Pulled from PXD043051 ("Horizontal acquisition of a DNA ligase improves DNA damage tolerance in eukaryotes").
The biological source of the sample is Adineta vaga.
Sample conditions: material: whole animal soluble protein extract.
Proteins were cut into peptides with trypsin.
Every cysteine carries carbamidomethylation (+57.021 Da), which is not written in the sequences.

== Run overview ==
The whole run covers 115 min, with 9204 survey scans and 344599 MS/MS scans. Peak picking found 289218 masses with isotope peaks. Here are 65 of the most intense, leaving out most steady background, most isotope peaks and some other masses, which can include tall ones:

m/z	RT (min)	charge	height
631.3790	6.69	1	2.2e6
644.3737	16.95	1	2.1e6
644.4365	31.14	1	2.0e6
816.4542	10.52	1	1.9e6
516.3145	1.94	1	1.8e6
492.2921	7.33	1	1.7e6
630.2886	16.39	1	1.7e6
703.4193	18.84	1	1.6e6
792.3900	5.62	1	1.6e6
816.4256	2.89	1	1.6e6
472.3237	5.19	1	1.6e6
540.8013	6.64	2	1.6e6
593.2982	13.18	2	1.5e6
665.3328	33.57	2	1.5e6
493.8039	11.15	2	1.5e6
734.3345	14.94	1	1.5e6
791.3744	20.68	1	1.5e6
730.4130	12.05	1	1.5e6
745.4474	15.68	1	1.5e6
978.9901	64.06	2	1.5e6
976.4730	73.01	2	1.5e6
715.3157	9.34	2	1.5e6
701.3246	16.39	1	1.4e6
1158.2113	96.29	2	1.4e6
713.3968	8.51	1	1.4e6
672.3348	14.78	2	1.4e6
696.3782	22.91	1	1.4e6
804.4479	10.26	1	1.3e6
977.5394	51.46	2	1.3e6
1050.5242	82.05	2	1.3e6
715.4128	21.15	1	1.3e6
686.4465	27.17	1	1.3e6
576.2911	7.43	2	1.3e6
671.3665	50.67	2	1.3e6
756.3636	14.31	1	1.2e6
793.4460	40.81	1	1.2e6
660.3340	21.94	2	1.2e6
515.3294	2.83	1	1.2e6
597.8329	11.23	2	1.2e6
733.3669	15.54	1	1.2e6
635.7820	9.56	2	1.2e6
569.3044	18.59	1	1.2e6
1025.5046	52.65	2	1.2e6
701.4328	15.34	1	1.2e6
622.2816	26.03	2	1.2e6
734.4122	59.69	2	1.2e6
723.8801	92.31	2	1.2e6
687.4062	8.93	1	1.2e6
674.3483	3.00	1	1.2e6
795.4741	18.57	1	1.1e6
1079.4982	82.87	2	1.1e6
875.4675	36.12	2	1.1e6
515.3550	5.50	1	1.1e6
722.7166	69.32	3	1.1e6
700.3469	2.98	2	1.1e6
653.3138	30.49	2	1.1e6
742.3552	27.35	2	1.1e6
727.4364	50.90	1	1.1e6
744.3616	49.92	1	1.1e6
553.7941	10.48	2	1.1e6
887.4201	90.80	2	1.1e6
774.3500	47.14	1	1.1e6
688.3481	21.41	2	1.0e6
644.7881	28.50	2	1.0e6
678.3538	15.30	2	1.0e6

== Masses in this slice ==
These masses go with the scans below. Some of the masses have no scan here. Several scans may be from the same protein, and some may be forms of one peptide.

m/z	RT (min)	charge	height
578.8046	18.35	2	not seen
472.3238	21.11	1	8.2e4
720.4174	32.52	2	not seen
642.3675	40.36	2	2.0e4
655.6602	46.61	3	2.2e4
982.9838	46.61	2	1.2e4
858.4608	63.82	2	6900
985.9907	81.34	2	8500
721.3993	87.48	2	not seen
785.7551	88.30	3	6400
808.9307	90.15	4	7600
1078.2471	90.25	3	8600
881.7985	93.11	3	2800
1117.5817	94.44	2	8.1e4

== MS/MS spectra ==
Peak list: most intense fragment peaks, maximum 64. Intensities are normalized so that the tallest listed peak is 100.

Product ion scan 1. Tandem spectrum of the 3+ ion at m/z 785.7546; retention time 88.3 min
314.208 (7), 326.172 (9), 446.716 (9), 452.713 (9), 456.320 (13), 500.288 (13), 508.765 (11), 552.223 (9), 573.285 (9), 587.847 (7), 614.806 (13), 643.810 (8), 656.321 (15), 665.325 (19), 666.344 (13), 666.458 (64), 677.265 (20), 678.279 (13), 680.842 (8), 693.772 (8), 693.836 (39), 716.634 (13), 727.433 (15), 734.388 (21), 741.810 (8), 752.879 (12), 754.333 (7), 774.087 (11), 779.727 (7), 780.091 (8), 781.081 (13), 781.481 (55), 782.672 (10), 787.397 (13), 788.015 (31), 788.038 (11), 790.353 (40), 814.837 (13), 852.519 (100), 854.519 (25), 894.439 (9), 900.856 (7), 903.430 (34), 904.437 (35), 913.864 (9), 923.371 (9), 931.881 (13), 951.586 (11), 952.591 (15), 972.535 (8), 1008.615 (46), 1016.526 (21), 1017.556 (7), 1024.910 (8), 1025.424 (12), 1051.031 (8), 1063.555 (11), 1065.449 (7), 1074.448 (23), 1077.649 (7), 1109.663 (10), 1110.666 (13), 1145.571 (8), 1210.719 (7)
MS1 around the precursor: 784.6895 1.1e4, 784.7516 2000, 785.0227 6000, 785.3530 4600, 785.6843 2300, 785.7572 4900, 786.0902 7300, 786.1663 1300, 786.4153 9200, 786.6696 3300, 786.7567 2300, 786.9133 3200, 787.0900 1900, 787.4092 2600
Top candidate: NHFDYILLETTGVADPLPIVK (99%)
Source protein: a variant or close relative of CobW C-terminal domain-containing protein (XAT740_LOCUS46820, A0A816A6K3, Adineta ricciae)
Labelled peaks: 852.519 [y8], 666.458 [y6], 781.481 [y7], 1008.615 [y10], 790.353 [b6], 693.836 [b12-H2O^2], 904.437 [b7 M+1], 903.430 [b7], 1016.526 [b8], 677.265 [b5], 665.325 [b11-H2O^2], 456.320 [y4], 614.806 [b10-H2O^2], 1110.666 [y11 M+1], 508.765 [b8^2], 951.586 [y9], 1109.663 [y11], 326.172 [DPL internal], 573.285 [b9^2], 1145.571 [b9], 780.091 [precursor-NH3^3], 1210.719 [y12]

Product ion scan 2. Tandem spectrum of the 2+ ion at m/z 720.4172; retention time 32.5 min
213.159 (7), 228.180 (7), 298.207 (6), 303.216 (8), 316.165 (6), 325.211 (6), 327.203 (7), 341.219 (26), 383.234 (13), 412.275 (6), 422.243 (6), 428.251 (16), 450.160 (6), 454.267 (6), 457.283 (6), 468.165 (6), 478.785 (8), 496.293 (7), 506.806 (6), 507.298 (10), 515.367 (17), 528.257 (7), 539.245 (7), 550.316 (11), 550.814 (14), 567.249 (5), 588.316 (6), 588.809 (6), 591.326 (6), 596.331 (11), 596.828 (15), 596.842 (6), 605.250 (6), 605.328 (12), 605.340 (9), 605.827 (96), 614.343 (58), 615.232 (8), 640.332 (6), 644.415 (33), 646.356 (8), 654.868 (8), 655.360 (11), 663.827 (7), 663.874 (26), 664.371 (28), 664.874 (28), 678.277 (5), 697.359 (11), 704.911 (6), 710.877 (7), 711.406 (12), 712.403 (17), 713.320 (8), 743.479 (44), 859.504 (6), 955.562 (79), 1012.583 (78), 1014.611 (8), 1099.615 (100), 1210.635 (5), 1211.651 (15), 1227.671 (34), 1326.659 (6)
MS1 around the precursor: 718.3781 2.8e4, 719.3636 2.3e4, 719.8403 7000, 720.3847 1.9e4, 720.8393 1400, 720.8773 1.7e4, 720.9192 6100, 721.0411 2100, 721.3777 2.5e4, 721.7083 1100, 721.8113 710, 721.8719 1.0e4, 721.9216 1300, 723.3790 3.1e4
Top candidate: IVQSGPDVELVKR (99%)
Source protein: Metalloendopeptidase OMA1, mitochondrial (BJG266_LOCUS13768, A0A814DJI9, Adineta steineri)
Labelled peaks: 1099.615 [y10], 605.827 [y11-NH3^2], 955.562 [y8], 1012.583 [y9], 614.343 [y11^2], 743.479 [y6], 1227.671 [y11], 644.415 [y5], 664.874 [y12^2 M+2], 664.371 [y12^2 M+1], 663.874 [y12^2], 341.219 [b3], 515.367 [y4], 428.251 [b4], 550.814 [y10^2 M+1], 605.328 [y11-H2O^2], 711.406 [precursor-H2O^2], 655.360 [y12-NH3^2], 697.359 [b7], 550.316 [y10^2], 303.216 [y2], 654.868 [y12-H2O^2], 213.159 [b2], 1210.635 [y11-NH3]

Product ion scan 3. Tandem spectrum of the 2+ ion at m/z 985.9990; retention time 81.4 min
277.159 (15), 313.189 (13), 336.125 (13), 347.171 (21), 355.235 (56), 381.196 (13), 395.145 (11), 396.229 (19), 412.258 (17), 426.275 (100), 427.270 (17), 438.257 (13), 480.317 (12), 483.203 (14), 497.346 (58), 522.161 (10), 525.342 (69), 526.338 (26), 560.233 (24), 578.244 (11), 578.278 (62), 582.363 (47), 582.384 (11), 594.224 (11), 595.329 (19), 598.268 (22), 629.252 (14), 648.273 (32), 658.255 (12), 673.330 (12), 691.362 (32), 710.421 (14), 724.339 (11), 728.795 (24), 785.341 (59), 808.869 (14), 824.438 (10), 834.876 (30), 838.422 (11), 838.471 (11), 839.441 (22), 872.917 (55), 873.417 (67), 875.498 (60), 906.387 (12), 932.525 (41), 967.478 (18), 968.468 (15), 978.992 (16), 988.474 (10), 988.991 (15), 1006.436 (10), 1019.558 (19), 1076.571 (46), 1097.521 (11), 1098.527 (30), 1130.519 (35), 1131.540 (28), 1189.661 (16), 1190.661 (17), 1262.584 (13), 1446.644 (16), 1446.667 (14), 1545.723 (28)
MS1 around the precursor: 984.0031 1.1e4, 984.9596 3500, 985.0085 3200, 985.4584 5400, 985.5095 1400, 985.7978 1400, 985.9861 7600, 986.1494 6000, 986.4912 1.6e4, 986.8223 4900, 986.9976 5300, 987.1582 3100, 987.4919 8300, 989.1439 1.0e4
Top candidate: LLQAVGQMYEFISTNEK (99%)
Source protein: CobW C-terminal domain-containing protein (XAT740_LOCUS46820, A0A816A6K3, Adineta ricciae)
Labelled peaks: 426.275 [b4], 525.342 [b5], 873.417 [y15^2 M+1], 578.278 [y5], 497.346 [a5], 355.235 [b3], 872.917 [y15^2], 582.363 [b6], 691.362 [y6], 1545.723 [y13], 967.478 [y8], 412.258 [LQAV internal], 1446.667 [y12], 710.421 [b7], 313.189 [LQA internal], 838.422 [y7], 824.438 [b8-NH3]

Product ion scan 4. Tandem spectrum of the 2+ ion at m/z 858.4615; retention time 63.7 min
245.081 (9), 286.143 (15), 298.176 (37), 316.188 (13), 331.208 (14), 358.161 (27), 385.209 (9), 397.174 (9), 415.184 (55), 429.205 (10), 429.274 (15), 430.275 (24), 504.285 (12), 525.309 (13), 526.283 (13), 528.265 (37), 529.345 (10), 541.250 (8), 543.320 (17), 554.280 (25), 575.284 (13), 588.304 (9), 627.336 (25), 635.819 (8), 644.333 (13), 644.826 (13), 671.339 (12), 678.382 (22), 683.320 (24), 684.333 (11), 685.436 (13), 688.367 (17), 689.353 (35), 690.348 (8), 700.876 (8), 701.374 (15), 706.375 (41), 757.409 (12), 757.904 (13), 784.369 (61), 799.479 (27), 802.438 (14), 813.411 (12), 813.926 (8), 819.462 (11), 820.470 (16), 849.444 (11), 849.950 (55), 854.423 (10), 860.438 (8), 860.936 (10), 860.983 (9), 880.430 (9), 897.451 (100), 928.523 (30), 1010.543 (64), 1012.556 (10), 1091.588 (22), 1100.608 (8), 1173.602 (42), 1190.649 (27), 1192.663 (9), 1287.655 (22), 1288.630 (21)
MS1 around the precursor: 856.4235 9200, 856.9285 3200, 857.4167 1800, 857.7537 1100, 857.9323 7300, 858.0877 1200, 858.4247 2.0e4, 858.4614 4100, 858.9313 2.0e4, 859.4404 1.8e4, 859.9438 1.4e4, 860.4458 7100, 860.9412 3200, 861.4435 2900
Top candidate: TTLLNYILTENHQR (99%)
Source protein: CobW C-terminal domain-containing protein (XAT740_LOCUS46820, A0A816A6K3, Adineta ricciae)
Labelled peaks: 897.451 [y7], 1010.543 [y8], 784.369 [y6], 849.950 [precursor-NH3^2], 1173.602 [y9], 706.375 [b6], 298.176 [b3-H2O], 689.353 [b6-NH3], 554.280 [y4], 683.320 [y5], 678.382 [a6], 1287.655 [y10], 543.320 [b5], 688.367 [b6-H2O], 429.274 [b4], 802.438 [b7-NH3], 316.188 [b3], 644.333 [y10^2], 525.309 [b5-H2O], 526.283 [b5-NH3], 757.904 [y12^2 M+1], 757.409 [y12^2], 504.285 [LLNY internal], 819.462 [b7], 849.444 [precursor-H2O^2], 880.430 [y7-NH3], 700.876 [y11^2], 635.819 [y10-NH3^2]

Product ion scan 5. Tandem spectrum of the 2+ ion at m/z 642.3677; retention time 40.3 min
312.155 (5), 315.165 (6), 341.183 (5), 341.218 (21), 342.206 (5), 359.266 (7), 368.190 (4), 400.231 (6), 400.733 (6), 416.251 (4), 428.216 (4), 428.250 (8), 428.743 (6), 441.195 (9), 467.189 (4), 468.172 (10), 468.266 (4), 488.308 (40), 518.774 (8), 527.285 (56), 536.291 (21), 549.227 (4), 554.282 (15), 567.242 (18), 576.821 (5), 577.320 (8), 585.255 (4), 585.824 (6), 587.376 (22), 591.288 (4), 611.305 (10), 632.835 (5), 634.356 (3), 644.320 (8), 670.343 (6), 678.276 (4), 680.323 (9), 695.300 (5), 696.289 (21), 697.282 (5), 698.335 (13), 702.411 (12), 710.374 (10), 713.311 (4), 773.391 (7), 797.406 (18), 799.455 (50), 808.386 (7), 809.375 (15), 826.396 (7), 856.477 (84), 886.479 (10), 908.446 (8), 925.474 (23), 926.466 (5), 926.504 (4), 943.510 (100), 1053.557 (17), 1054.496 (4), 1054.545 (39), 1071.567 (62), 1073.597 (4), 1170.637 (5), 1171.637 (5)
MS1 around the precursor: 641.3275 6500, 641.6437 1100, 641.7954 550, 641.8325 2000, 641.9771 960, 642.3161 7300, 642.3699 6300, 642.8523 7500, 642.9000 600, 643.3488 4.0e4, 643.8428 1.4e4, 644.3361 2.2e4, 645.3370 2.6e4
Against scan 2, this peptide measures about 156.10 Da lighter. The peaks in common include that scan's b3 and b4. Shifted by that mass: that scan's y4 to 359.266 (y3 here), y5 to 488.308 (y4 here), y6 to 587.376 (y5 here), y8 to 799.455 (y7 here), y9 to 856.477 (y8 here).
Top candidate: IVQSGPDVELVK (99%)
Source protein: Metalloendopeptidase OMA1, mitochondrial (BJG266_LOCUS13768, A0A814DJI9, Adineta steineri)
Labelled peaks: 943.510 [y9], 856.477 [y8], 1071.567 [y10], 527.285 [y10-H2O^2], 799.455 [y7], 488.308 [y4], 1054.545 [y10-NH3], 587.376 [y5], 341.218 [b3], 536.291 [y10^2], 1053.557 [y10-H2O], 554.282 [PDVEL internal], 702.411 [y6], 441.195 [PDVE internal], 680.323 [b7-NH3], 428.250 [b4], 359.266 [y3], 428.743 [y8^2], 585.824 [y11^2], 315.165 [VQS internal], 400.231 [y7^2], 1171.637 [y11 M+1], 1170.637 [y11], 312.155 [PDV internal], 576.821 [y11-H2O^2]

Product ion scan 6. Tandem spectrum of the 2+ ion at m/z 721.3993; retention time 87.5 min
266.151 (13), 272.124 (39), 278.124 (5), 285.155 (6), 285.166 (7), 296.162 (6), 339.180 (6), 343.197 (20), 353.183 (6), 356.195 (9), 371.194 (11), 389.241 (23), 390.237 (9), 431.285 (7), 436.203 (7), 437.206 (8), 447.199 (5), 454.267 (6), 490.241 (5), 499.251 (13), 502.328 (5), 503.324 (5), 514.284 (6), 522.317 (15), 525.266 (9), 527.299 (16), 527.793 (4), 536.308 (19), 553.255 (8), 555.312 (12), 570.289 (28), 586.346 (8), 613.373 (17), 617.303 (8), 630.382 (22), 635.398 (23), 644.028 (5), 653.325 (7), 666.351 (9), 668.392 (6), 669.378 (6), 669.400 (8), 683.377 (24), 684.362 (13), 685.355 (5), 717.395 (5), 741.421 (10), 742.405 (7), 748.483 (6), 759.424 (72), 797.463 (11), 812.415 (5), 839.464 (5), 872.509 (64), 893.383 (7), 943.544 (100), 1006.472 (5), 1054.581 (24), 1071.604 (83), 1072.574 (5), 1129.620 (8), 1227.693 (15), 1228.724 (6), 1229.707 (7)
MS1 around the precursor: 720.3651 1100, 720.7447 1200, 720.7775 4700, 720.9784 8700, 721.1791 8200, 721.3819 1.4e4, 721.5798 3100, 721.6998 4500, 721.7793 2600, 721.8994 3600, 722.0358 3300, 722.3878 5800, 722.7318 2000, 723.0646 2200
Top candidate: DVGVQAIEQLLEK (99%)
Source protein: CobW C-terminal domain-containing protein (XAT740_LOCUS46820, A0A816A6K3, Adineta ricciae)
Labelled peaks: 943.544 [y8], 1071.604 [y9], 759.424 [y6], 872.509 [y7], 272.124 [b3], 570.289 [b6], 1054.581 [y9-NH3], 683.377 [b7], 389.241 [y3], 630.382 [y5], 343.197 [a4], 536.308 [y9^2], 527.299 [y9-H2O^2], 1227.693 [y11], 499.251 [b5], 371.194 [b4], 741.421 [y6-H2O], 666.351 [b7-NH3], 356.195 [GVQA internal], 742.405 [y6-NH3], 285.155 [GVQ internal], 353.183 [b4-H2O], 502.328 [y4], 812.415 [b8], 527.793 [y9-NH3^2]

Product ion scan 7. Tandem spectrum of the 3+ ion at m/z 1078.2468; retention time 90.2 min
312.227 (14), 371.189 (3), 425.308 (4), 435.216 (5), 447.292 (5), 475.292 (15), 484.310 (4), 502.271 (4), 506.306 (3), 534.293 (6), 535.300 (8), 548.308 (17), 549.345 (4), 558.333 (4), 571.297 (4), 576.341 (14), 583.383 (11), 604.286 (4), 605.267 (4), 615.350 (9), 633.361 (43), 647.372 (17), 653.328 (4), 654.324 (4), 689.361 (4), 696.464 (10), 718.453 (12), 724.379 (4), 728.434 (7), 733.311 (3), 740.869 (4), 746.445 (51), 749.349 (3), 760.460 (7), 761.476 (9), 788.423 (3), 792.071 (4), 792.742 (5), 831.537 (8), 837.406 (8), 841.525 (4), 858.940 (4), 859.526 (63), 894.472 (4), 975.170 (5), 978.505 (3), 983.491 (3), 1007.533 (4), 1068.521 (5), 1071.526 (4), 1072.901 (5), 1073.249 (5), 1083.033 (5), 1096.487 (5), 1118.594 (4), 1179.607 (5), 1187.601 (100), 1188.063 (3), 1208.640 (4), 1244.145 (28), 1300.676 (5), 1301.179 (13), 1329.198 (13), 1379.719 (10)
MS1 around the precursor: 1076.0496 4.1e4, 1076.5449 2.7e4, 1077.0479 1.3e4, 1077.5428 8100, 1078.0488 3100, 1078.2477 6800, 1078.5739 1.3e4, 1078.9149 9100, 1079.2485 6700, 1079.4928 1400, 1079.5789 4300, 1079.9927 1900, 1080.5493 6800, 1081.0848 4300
Top candidate: IVVYTGIIPIAKNEAGLATVLGHEMAHATSR (90%)
Source protein: Metalloendopeptidase OMA1, mitochondrial (BJG266_LOCUS13768, A0A814DJI9, Adineta steineri)
Labelled peaks: 1187.601 [y23^2], 859.526 [b8], 746.445 [b7], 633.361 [b6], 1244.145 [y24^2], 475.292 [b4], 576.341 [b5], 312.227 [b3], 1329.198 [y26^2], 718.453 [a7], 1379.719 [y27^2], 615.350 [b6-H2O], 831.537 [a8], 728.434 [b7-H2O], 447.292 [a4], 1096.487 [y10], 558.333 [b5-H2O], 740.869 [y14^2], 571.297 [y5], 841.525 [b8-H2O], 1007.533 [y29^3], 371.189 [EAGL internal]

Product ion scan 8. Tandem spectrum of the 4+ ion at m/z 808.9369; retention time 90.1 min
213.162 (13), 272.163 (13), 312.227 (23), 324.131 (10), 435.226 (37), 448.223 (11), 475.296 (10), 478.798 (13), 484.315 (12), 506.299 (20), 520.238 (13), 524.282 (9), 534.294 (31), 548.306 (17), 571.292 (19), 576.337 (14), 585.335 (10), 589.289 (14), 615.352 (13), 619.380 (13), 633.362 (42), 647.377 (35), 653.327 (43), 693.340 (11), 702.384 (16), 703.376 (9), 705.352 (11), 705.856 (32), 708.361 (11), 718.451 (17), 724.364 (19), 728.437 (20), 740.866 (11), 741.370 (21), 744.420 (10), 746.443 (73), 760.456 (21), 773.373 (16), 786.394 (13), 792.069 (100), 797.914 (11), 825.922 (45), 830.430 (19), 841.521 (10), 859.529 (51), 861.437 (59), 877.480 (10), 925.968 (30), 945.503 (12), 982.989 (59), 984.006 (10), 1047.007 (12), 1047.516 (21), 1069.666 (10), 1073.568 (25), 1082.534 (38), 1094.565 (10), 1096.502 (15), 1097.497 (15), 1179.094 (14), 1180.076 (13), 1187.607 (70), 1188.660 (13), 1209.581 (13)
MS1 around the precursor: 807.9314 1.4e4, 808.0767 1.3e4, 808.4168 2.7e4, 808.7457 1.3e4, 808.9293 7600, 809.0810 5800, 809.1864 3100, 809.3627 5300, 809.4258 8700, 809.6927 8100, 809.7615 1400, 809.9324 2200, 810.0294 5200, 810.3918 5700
Same neutral mass as scan 7, at another charge and at about the same time. The peaks in common include scan 7's b5, b6, b7, b8, y5, y10, y14^2 and y23^2.
Top candidate: IVVYTGIIPIAKNEAGLATVLGHEMAHATSR (90%)
Source protein: Metalloendopeptidase OMA1, mitochondrial (BJG266_LOCUS13768, A0A814DJI9, Adineta steineri)
Labelled peaks: 792.069 [y23^3], 746.443 [b7], 1187.607 [y23^2], 861.437 [y17^2], 982.989 [y19^2], 859.529 [b8], 825.922 [y16^2], 633.362 [b6], 1082.534 [y21^2], 435.226 [YTGI internal], 925.968 [y18^2], 312.227 [b3], 728.437 [b7-H2O], 571.292 [y5], 718.451 [a7], 773.373 [y7], 1097.497 [y10 M+1], 1096.502 [y10], 576.337 [b5], 1179.094 [y23-NH3^2], 615.352 [b6-H2O], 1209.581 [y11], 520.238 [y9^2], 213.162 [b2], 705.352 [y13^2], 740.866 [y14^2], 841.521 [b8-H2O], 475.296 [b4], 324.131 [GHE internal], 1069.666 [b10]

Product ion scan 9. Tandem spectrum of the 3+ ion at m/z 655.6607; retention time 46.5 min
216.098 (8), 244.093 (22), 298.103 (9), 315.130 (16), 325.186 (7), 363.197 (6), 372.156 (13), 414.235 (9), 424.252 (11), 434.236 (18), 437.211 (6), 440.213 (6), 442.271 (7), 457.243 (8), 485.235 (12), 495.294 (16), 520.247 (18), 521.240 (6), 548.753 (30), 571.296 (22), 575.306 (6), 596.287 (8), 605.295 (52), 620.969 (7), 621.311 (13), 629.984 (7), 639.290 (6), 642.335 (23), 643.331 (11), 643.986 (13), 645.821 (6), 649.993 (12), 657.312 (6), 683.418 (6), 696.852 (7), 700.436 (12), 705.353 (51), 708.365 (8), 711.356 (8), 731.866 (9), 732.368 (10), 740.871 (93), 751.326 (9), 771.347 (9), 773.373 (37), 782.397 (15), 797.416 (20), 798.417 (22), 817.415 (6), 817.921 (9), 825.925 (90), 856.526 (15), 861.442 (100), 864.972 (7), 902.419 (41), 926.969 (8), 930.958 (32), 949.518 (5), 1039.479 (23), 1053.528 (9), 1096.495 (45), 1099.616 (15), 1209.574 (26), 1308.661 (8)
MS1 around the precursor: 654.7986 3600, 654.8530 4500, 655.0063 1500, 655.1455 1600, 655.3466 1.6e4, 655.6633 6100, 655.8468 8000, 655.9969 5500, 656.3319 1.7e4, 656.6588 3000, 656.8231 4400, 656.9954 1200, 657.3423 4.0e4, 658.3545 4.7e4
Relative to scan 8, the neutral mass is about 1267.76 Da lighter. Recurring here: that scan's y7, y9^2, y10, y11, y13^2, y14^2, y16^2 and y17^2.
Top candidate: NEAGLATVLGHEMAHATSR (99%)
Source protein: Metalloendopeptidase OMA1, mitochondrial (BJG266_LOCUS13768, A0A814DJI9, Adineta steineri)
Labelled peaks: 861.442 [y17^2], 740.871 [y14^2], 825.925 [y16^2], 605.295 [y11^2], 705.353 [y13^2], 1096.495 [y10], 902.419 [y8], 773.373 [y7], 548.753 [y10^2], 1209.574 [y11], 1039.479 [y9], 642.335 [y6], 571.296 [y5], 244.093 [b2], 797.416 [y15^2], 520.247 [y9^2], 434.236 [y4], 315.130 [b3], 372.156 [b4], 649.993 [precursor-NH3^3], 485.235 [b5], 732.368 [y14-NH3^2], 298.103 [b3-NH3], 731.866 [y14-H2O^2], 817.921 [y16-NH3^2 M+1], 1308.661 [y12], 216.098 [a2], 457.243 [a5], 596.287 [y11-H2O^2], 817.415 [y16-NH3^2], 657.312 [b7], 363.197 [y3], 645.821 [y12-H2O^2]

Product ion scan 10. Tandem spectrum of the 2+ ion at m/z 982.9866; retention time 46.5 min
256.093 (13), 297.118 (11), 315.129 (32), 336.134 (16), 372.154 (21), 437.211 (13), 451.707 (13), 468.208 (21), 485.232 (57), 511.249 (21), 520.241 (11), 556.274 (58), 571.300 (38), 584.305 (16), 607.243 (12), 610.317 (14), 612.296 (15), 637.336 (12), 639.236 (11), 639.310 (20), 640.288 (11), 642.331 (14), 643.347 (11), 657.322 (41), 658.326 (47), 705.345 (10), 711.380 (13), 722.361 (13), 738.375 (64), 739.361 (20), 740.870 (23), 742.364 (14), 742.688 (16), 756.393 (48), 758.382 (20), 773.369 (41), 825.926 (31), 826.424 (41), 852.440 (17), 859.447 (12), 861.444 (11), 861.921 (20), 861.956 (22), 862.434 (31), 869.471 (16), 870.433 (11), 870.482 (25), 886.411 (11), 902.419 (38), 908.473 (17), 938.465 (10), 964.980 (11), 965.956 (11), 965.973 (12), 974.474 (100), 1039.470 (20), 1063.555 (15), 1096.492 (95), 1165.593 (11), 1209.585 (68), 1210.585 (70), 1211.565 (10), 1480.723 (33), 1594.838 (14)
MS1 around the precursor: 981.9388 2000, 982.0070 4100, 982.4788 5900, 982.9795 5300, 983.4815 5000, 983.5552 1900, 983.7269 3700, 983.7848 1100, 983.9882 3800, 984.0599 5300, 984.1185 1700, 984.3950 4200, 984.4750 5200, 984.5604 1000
The same neutral mass as scan 9, in a different charge state and at about the same time. The peaks in common include that scan's y9, y9^2, y10, y11, y13^2, y14^2, y16^2 and y17^2.
Top candidate: NEAGLATVLGHEMAHATSR (99%)
Source protein: Metalloendopeptidase OMA1, mitochondrial (BJG266_LOCUS13768, A0A814DJI9, Adineta steineri)
Labelled peaks: 974.474 [precursor-NH3^2], 1096.492 [y10], 1210.585 [y11 M+1], 1209.585 [y11], 738.375 [b8-H2O], 556.274 [b6], 485.232 [b5], 756.393 [b8], 826.424 [y16^2 M+1], 773.369 [y7], 657.322 [b7], 902.419 [y8], 571.300 [y5], 1480.723 [y14], 315.129 [b3], 825.926 [y16^2], 740.870 [y14^2], 372.154 [b4], 468.208 [b5-NH3], 739.361 [b8-NH3], 639.310 [b7-H2O], 1039.470 [y9], 908.473 [b10-H2O], 852.440 [b9-NH3], 869.471 [b9], 1063.555 [b11], 642.331 [y6], 520.241 [y9^2], 861.444 [y17^2], 640.288 [b7-NH3], 297.118 [b3-H2O], 705.345 [y13^2]

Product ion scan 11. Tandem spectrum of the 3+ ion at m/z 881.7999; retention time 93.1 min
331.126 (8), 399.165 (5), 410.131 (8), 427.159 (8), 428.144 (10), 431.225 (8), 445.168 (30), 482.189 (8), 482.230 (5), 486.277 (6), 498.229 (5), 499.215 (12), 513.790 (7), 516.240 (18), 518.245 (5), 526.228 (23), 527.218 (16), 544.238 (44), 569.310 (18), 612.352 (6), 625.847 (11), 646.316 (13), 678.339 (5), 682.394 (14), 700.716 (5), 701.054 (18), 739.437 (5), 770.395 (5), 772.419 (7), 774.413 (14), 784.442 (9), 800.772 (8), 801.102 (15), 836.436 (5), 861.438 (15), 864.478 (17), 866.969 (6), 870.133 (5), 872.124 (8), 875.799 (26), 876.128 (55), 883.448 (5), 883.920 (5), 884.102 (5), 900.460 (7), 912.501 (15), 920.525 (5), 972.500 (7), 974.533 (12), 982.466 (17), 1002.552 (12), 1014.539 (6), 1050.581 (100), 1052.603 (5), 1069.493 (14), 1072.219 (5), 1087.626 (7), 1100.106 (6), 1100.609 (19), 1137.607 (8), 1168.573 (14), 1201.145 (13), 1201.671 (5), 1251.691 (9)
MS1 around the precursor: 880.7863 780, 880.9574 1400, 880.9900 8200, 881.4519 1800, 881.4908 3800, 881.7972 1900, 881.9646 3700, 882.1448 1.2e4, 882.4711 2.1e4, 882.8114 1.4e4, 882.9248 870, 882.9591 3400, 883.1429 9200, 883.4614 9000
Top candidate: NPFNLIQLPNELLYLVFRHM(+15.99)R (30%) or none of these (70%)
Source protein: F-box domain-containing protein (KXQ929_LOCUS21154, A0A819FKC7, Adineta steineri), if the peptide is right
Labelled peaks: 876.128 [precursor-NH3^3], 875.799 [precursor-H2O^3], 569.310 [y8^2], 861.438 [y6], 682.394 [y10^2], 974.533 [y7], 625.847 [y9^2], 1137.607 [y8], 431.225 [y6^2]

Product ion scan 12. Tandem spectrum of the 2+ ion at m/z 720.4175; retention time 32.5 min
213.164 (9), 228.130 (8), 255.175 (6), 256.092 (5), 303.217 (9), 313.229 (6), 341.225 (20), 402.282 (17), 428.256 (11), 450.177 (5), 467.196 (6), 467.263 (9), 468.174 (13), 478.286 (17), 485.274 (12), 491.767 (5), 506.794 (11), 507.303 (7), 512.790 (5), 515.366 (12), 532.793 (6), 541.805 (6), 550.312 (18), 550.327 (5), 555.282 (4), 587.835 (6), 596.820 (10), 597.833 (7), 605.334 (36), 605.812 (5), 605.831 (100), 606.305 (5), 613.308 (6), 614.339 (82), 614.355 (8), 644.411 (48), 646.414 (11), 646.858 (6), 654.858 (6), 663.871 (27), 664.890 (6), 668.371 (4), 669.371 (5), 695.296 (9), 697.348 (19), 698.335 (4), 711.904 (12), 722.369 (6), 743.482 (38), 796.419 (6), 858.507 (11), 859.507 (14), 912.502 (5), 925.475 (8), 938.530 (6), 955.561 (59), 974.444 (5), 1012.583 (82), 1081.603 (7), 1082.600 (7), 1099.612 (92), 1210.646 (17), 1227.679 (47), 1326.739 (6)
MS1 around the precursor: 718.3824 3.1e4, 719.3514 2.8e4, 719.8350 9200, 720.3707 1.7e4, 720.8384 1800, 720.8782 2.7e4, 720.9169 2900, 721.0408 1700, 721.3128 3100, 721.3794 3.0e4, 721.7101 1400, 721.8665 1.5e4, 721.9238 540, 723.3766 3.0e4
The same precursor as scan 2 and at about the same time. The peaks in common include that scan's y6, y8, y9, y10, y10^2, y11, y11^2 and y12^2.
Top candidate: IVQSGPDVELVKR (99%)
Source protein: Metalloendopeptidase OMA1, mitochondrial (BJG266_LOCUS13768, A0A814DJI9, Adineta steineri)
Labelled peaks: 605.831 [y11-NH3^2], 1099.612 [y10], 1012.583 [y9], 614.339 [y11^2], 955.561 [y8], 644.411 [y5], 1227.679 [y11], 743.482 [y6], 605.334 [y11-H2O^2], 663.871 [y12^2], 341.225 [b3], 697.348 [b7], 550.312 [y10^2], 1210.646 [y11-NH3], 402.282 [y3], 478.286 [y8^2], 485.274 [b5], 515.366 [y4], 711.904 [precursor-NH3^2], 858.507 [y7], 428.256 [b4], 506.794 [y9^2], 467.263 [b5-H2O], 303.217 [y2], 925.475 [b9], 1082.600 [y10-NH3], 1081.603 [y10-H2O], 654.858 [y12-H2O^2], 541.805 [y10-NH3^2], 313.229 [a3], 796.419 [b8], 938.530 [y8-NH3], 1326.739 [y12]

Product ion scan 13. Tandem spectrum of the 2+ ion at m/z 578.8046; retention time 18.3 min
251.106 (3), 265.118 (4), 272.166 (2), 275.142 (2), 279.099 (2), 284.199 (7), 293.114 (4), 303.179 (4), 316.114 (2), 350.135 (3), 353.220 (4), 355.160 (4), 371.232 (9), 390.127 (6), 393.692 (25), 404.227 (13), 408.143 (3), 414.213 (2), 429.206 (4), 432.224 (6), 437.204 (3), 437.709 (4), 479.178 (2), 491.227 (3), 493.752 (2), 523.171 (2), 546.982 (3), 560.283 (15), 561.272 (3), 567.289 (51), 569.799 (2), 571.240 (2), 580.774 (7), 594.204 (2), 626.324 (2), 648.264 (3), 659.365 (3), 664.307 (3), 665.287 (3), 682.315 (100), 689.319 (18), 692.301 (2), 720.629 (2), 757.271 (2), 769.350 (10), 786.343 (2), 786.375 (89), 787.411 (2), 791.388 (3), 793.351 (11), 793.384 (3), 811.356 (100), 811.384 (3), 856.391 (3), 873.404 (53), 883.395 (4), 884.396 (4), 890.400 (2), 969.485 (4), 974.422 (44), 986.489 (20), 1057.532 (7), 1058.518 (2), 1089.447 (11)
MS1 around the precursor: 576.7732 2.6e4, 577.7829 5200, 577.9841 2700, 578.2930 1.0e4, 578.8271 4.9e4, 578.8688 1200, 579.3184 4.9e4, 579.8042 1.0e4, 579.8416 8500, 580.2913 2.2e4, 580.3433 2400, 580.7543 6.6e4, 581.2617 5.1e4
Top candidate: VALSPEQEQR (99%)
Source protein: a variant or close relative of Metalloendopeptidase OMA1, mitochondrial (BJG266_LOCUS13768, A0A814DJI9, Adineta steineri)
Labelled peaks: 786.375 [y6], 873.404 [y7], 393.692 [y6^2], 986.489 [y8], 689.319 [y5], 560.283 [y4], 769.350 [y6-NH3], 371.232 [b4], 284.199 [b3], 1057.532 [y9], 432.224 [y3], 353.220 [b4-H2O], 303.179 [y2], 355.160 [PEQ internal], 437.204 [y7^2], 856.391 [y7-NH3], 569.799 [precursor-H2O^2], 414.213 [y3-H2O], 493.752 [y8^2]

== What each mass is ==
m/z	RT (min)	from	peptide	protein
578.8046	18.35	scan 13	VALSPEQEQR	a variant or close relative of Metalloendopeptidase OMA1, mitochondrial (A0A814DJI9)
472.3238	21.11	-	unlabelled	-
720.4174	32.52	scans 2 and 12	IVQSGPDVELVKR	Metalloendopeptidase OMA1, mitochondrial (A0A814DJI9)
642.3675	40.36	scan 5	IVQSGPDVELVK	Metalloendopeptidase OMA1, mitochondrial (A0A814DJI9)
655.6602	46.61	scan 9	NEAGLATVLGHEMAHATSR	Metalloendopeptidase OMA1, mitochondrial (A0A814DJI9)
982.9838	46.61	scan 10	NEAGLATVLGHEMAHATSR	Metalloendopeptidase OMA1, mitochondrial (A0A814DJI9)
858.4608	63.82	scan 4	TTLLNYILTENHQR	CobW C-terminal domain-containing protein (A0A816A6K3)
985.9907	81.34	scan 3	LLQAVGQMYEFISTNEK	CobW C-terminal domain-containing protein (A0A816A6K3)
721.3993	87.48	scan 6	DVGVQAIEQLLEK	CobW C-terminal domain-containing protein (A0A816A6K3)
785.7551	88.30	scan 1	NHFDYILLETTGVADPLPIVK	a variant or close relative of CobW C-terminal domain-containing protein (A0A816A6K3)
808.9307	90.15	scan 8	IVVYTGIIPIAKNEAGLATVLGHEMAHATSR	Metalloendopeptidase OMA1, mitochondrial (A0A814DJI9)
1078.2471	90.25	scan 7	IVVYTGIIPIAKNEAGLATVLGHEMAHATSR	Metalloendopeptidase OMA1, mitochondrial (A0A814DJI9)
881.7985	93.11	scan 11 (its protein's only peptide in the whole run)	NPFNLIQLPNELLYLVFRHM(+15.99)R (only a guess)	F-box domain-containing protein (A0A819FKC7), if the peptide is right (rests on one peptide)
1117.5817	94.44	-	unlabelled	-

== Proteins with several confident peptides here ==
- Scans 1, 3, 4 and 6: 4 peptides of CobW C-terminal domain-containing protein (XAT740_LOCUS46820, A0A816A6K3, Adineta ricciae) or of its close relatives.
- Scans 2, 5, 7, 8, 9, 10, 12 and 13: 5 peptides of Metalloendopeptidase OMA1, mitochondrial (BJG266_LOCUS13768, A0A814DJI9, Adineta steineri) or of its close relatives.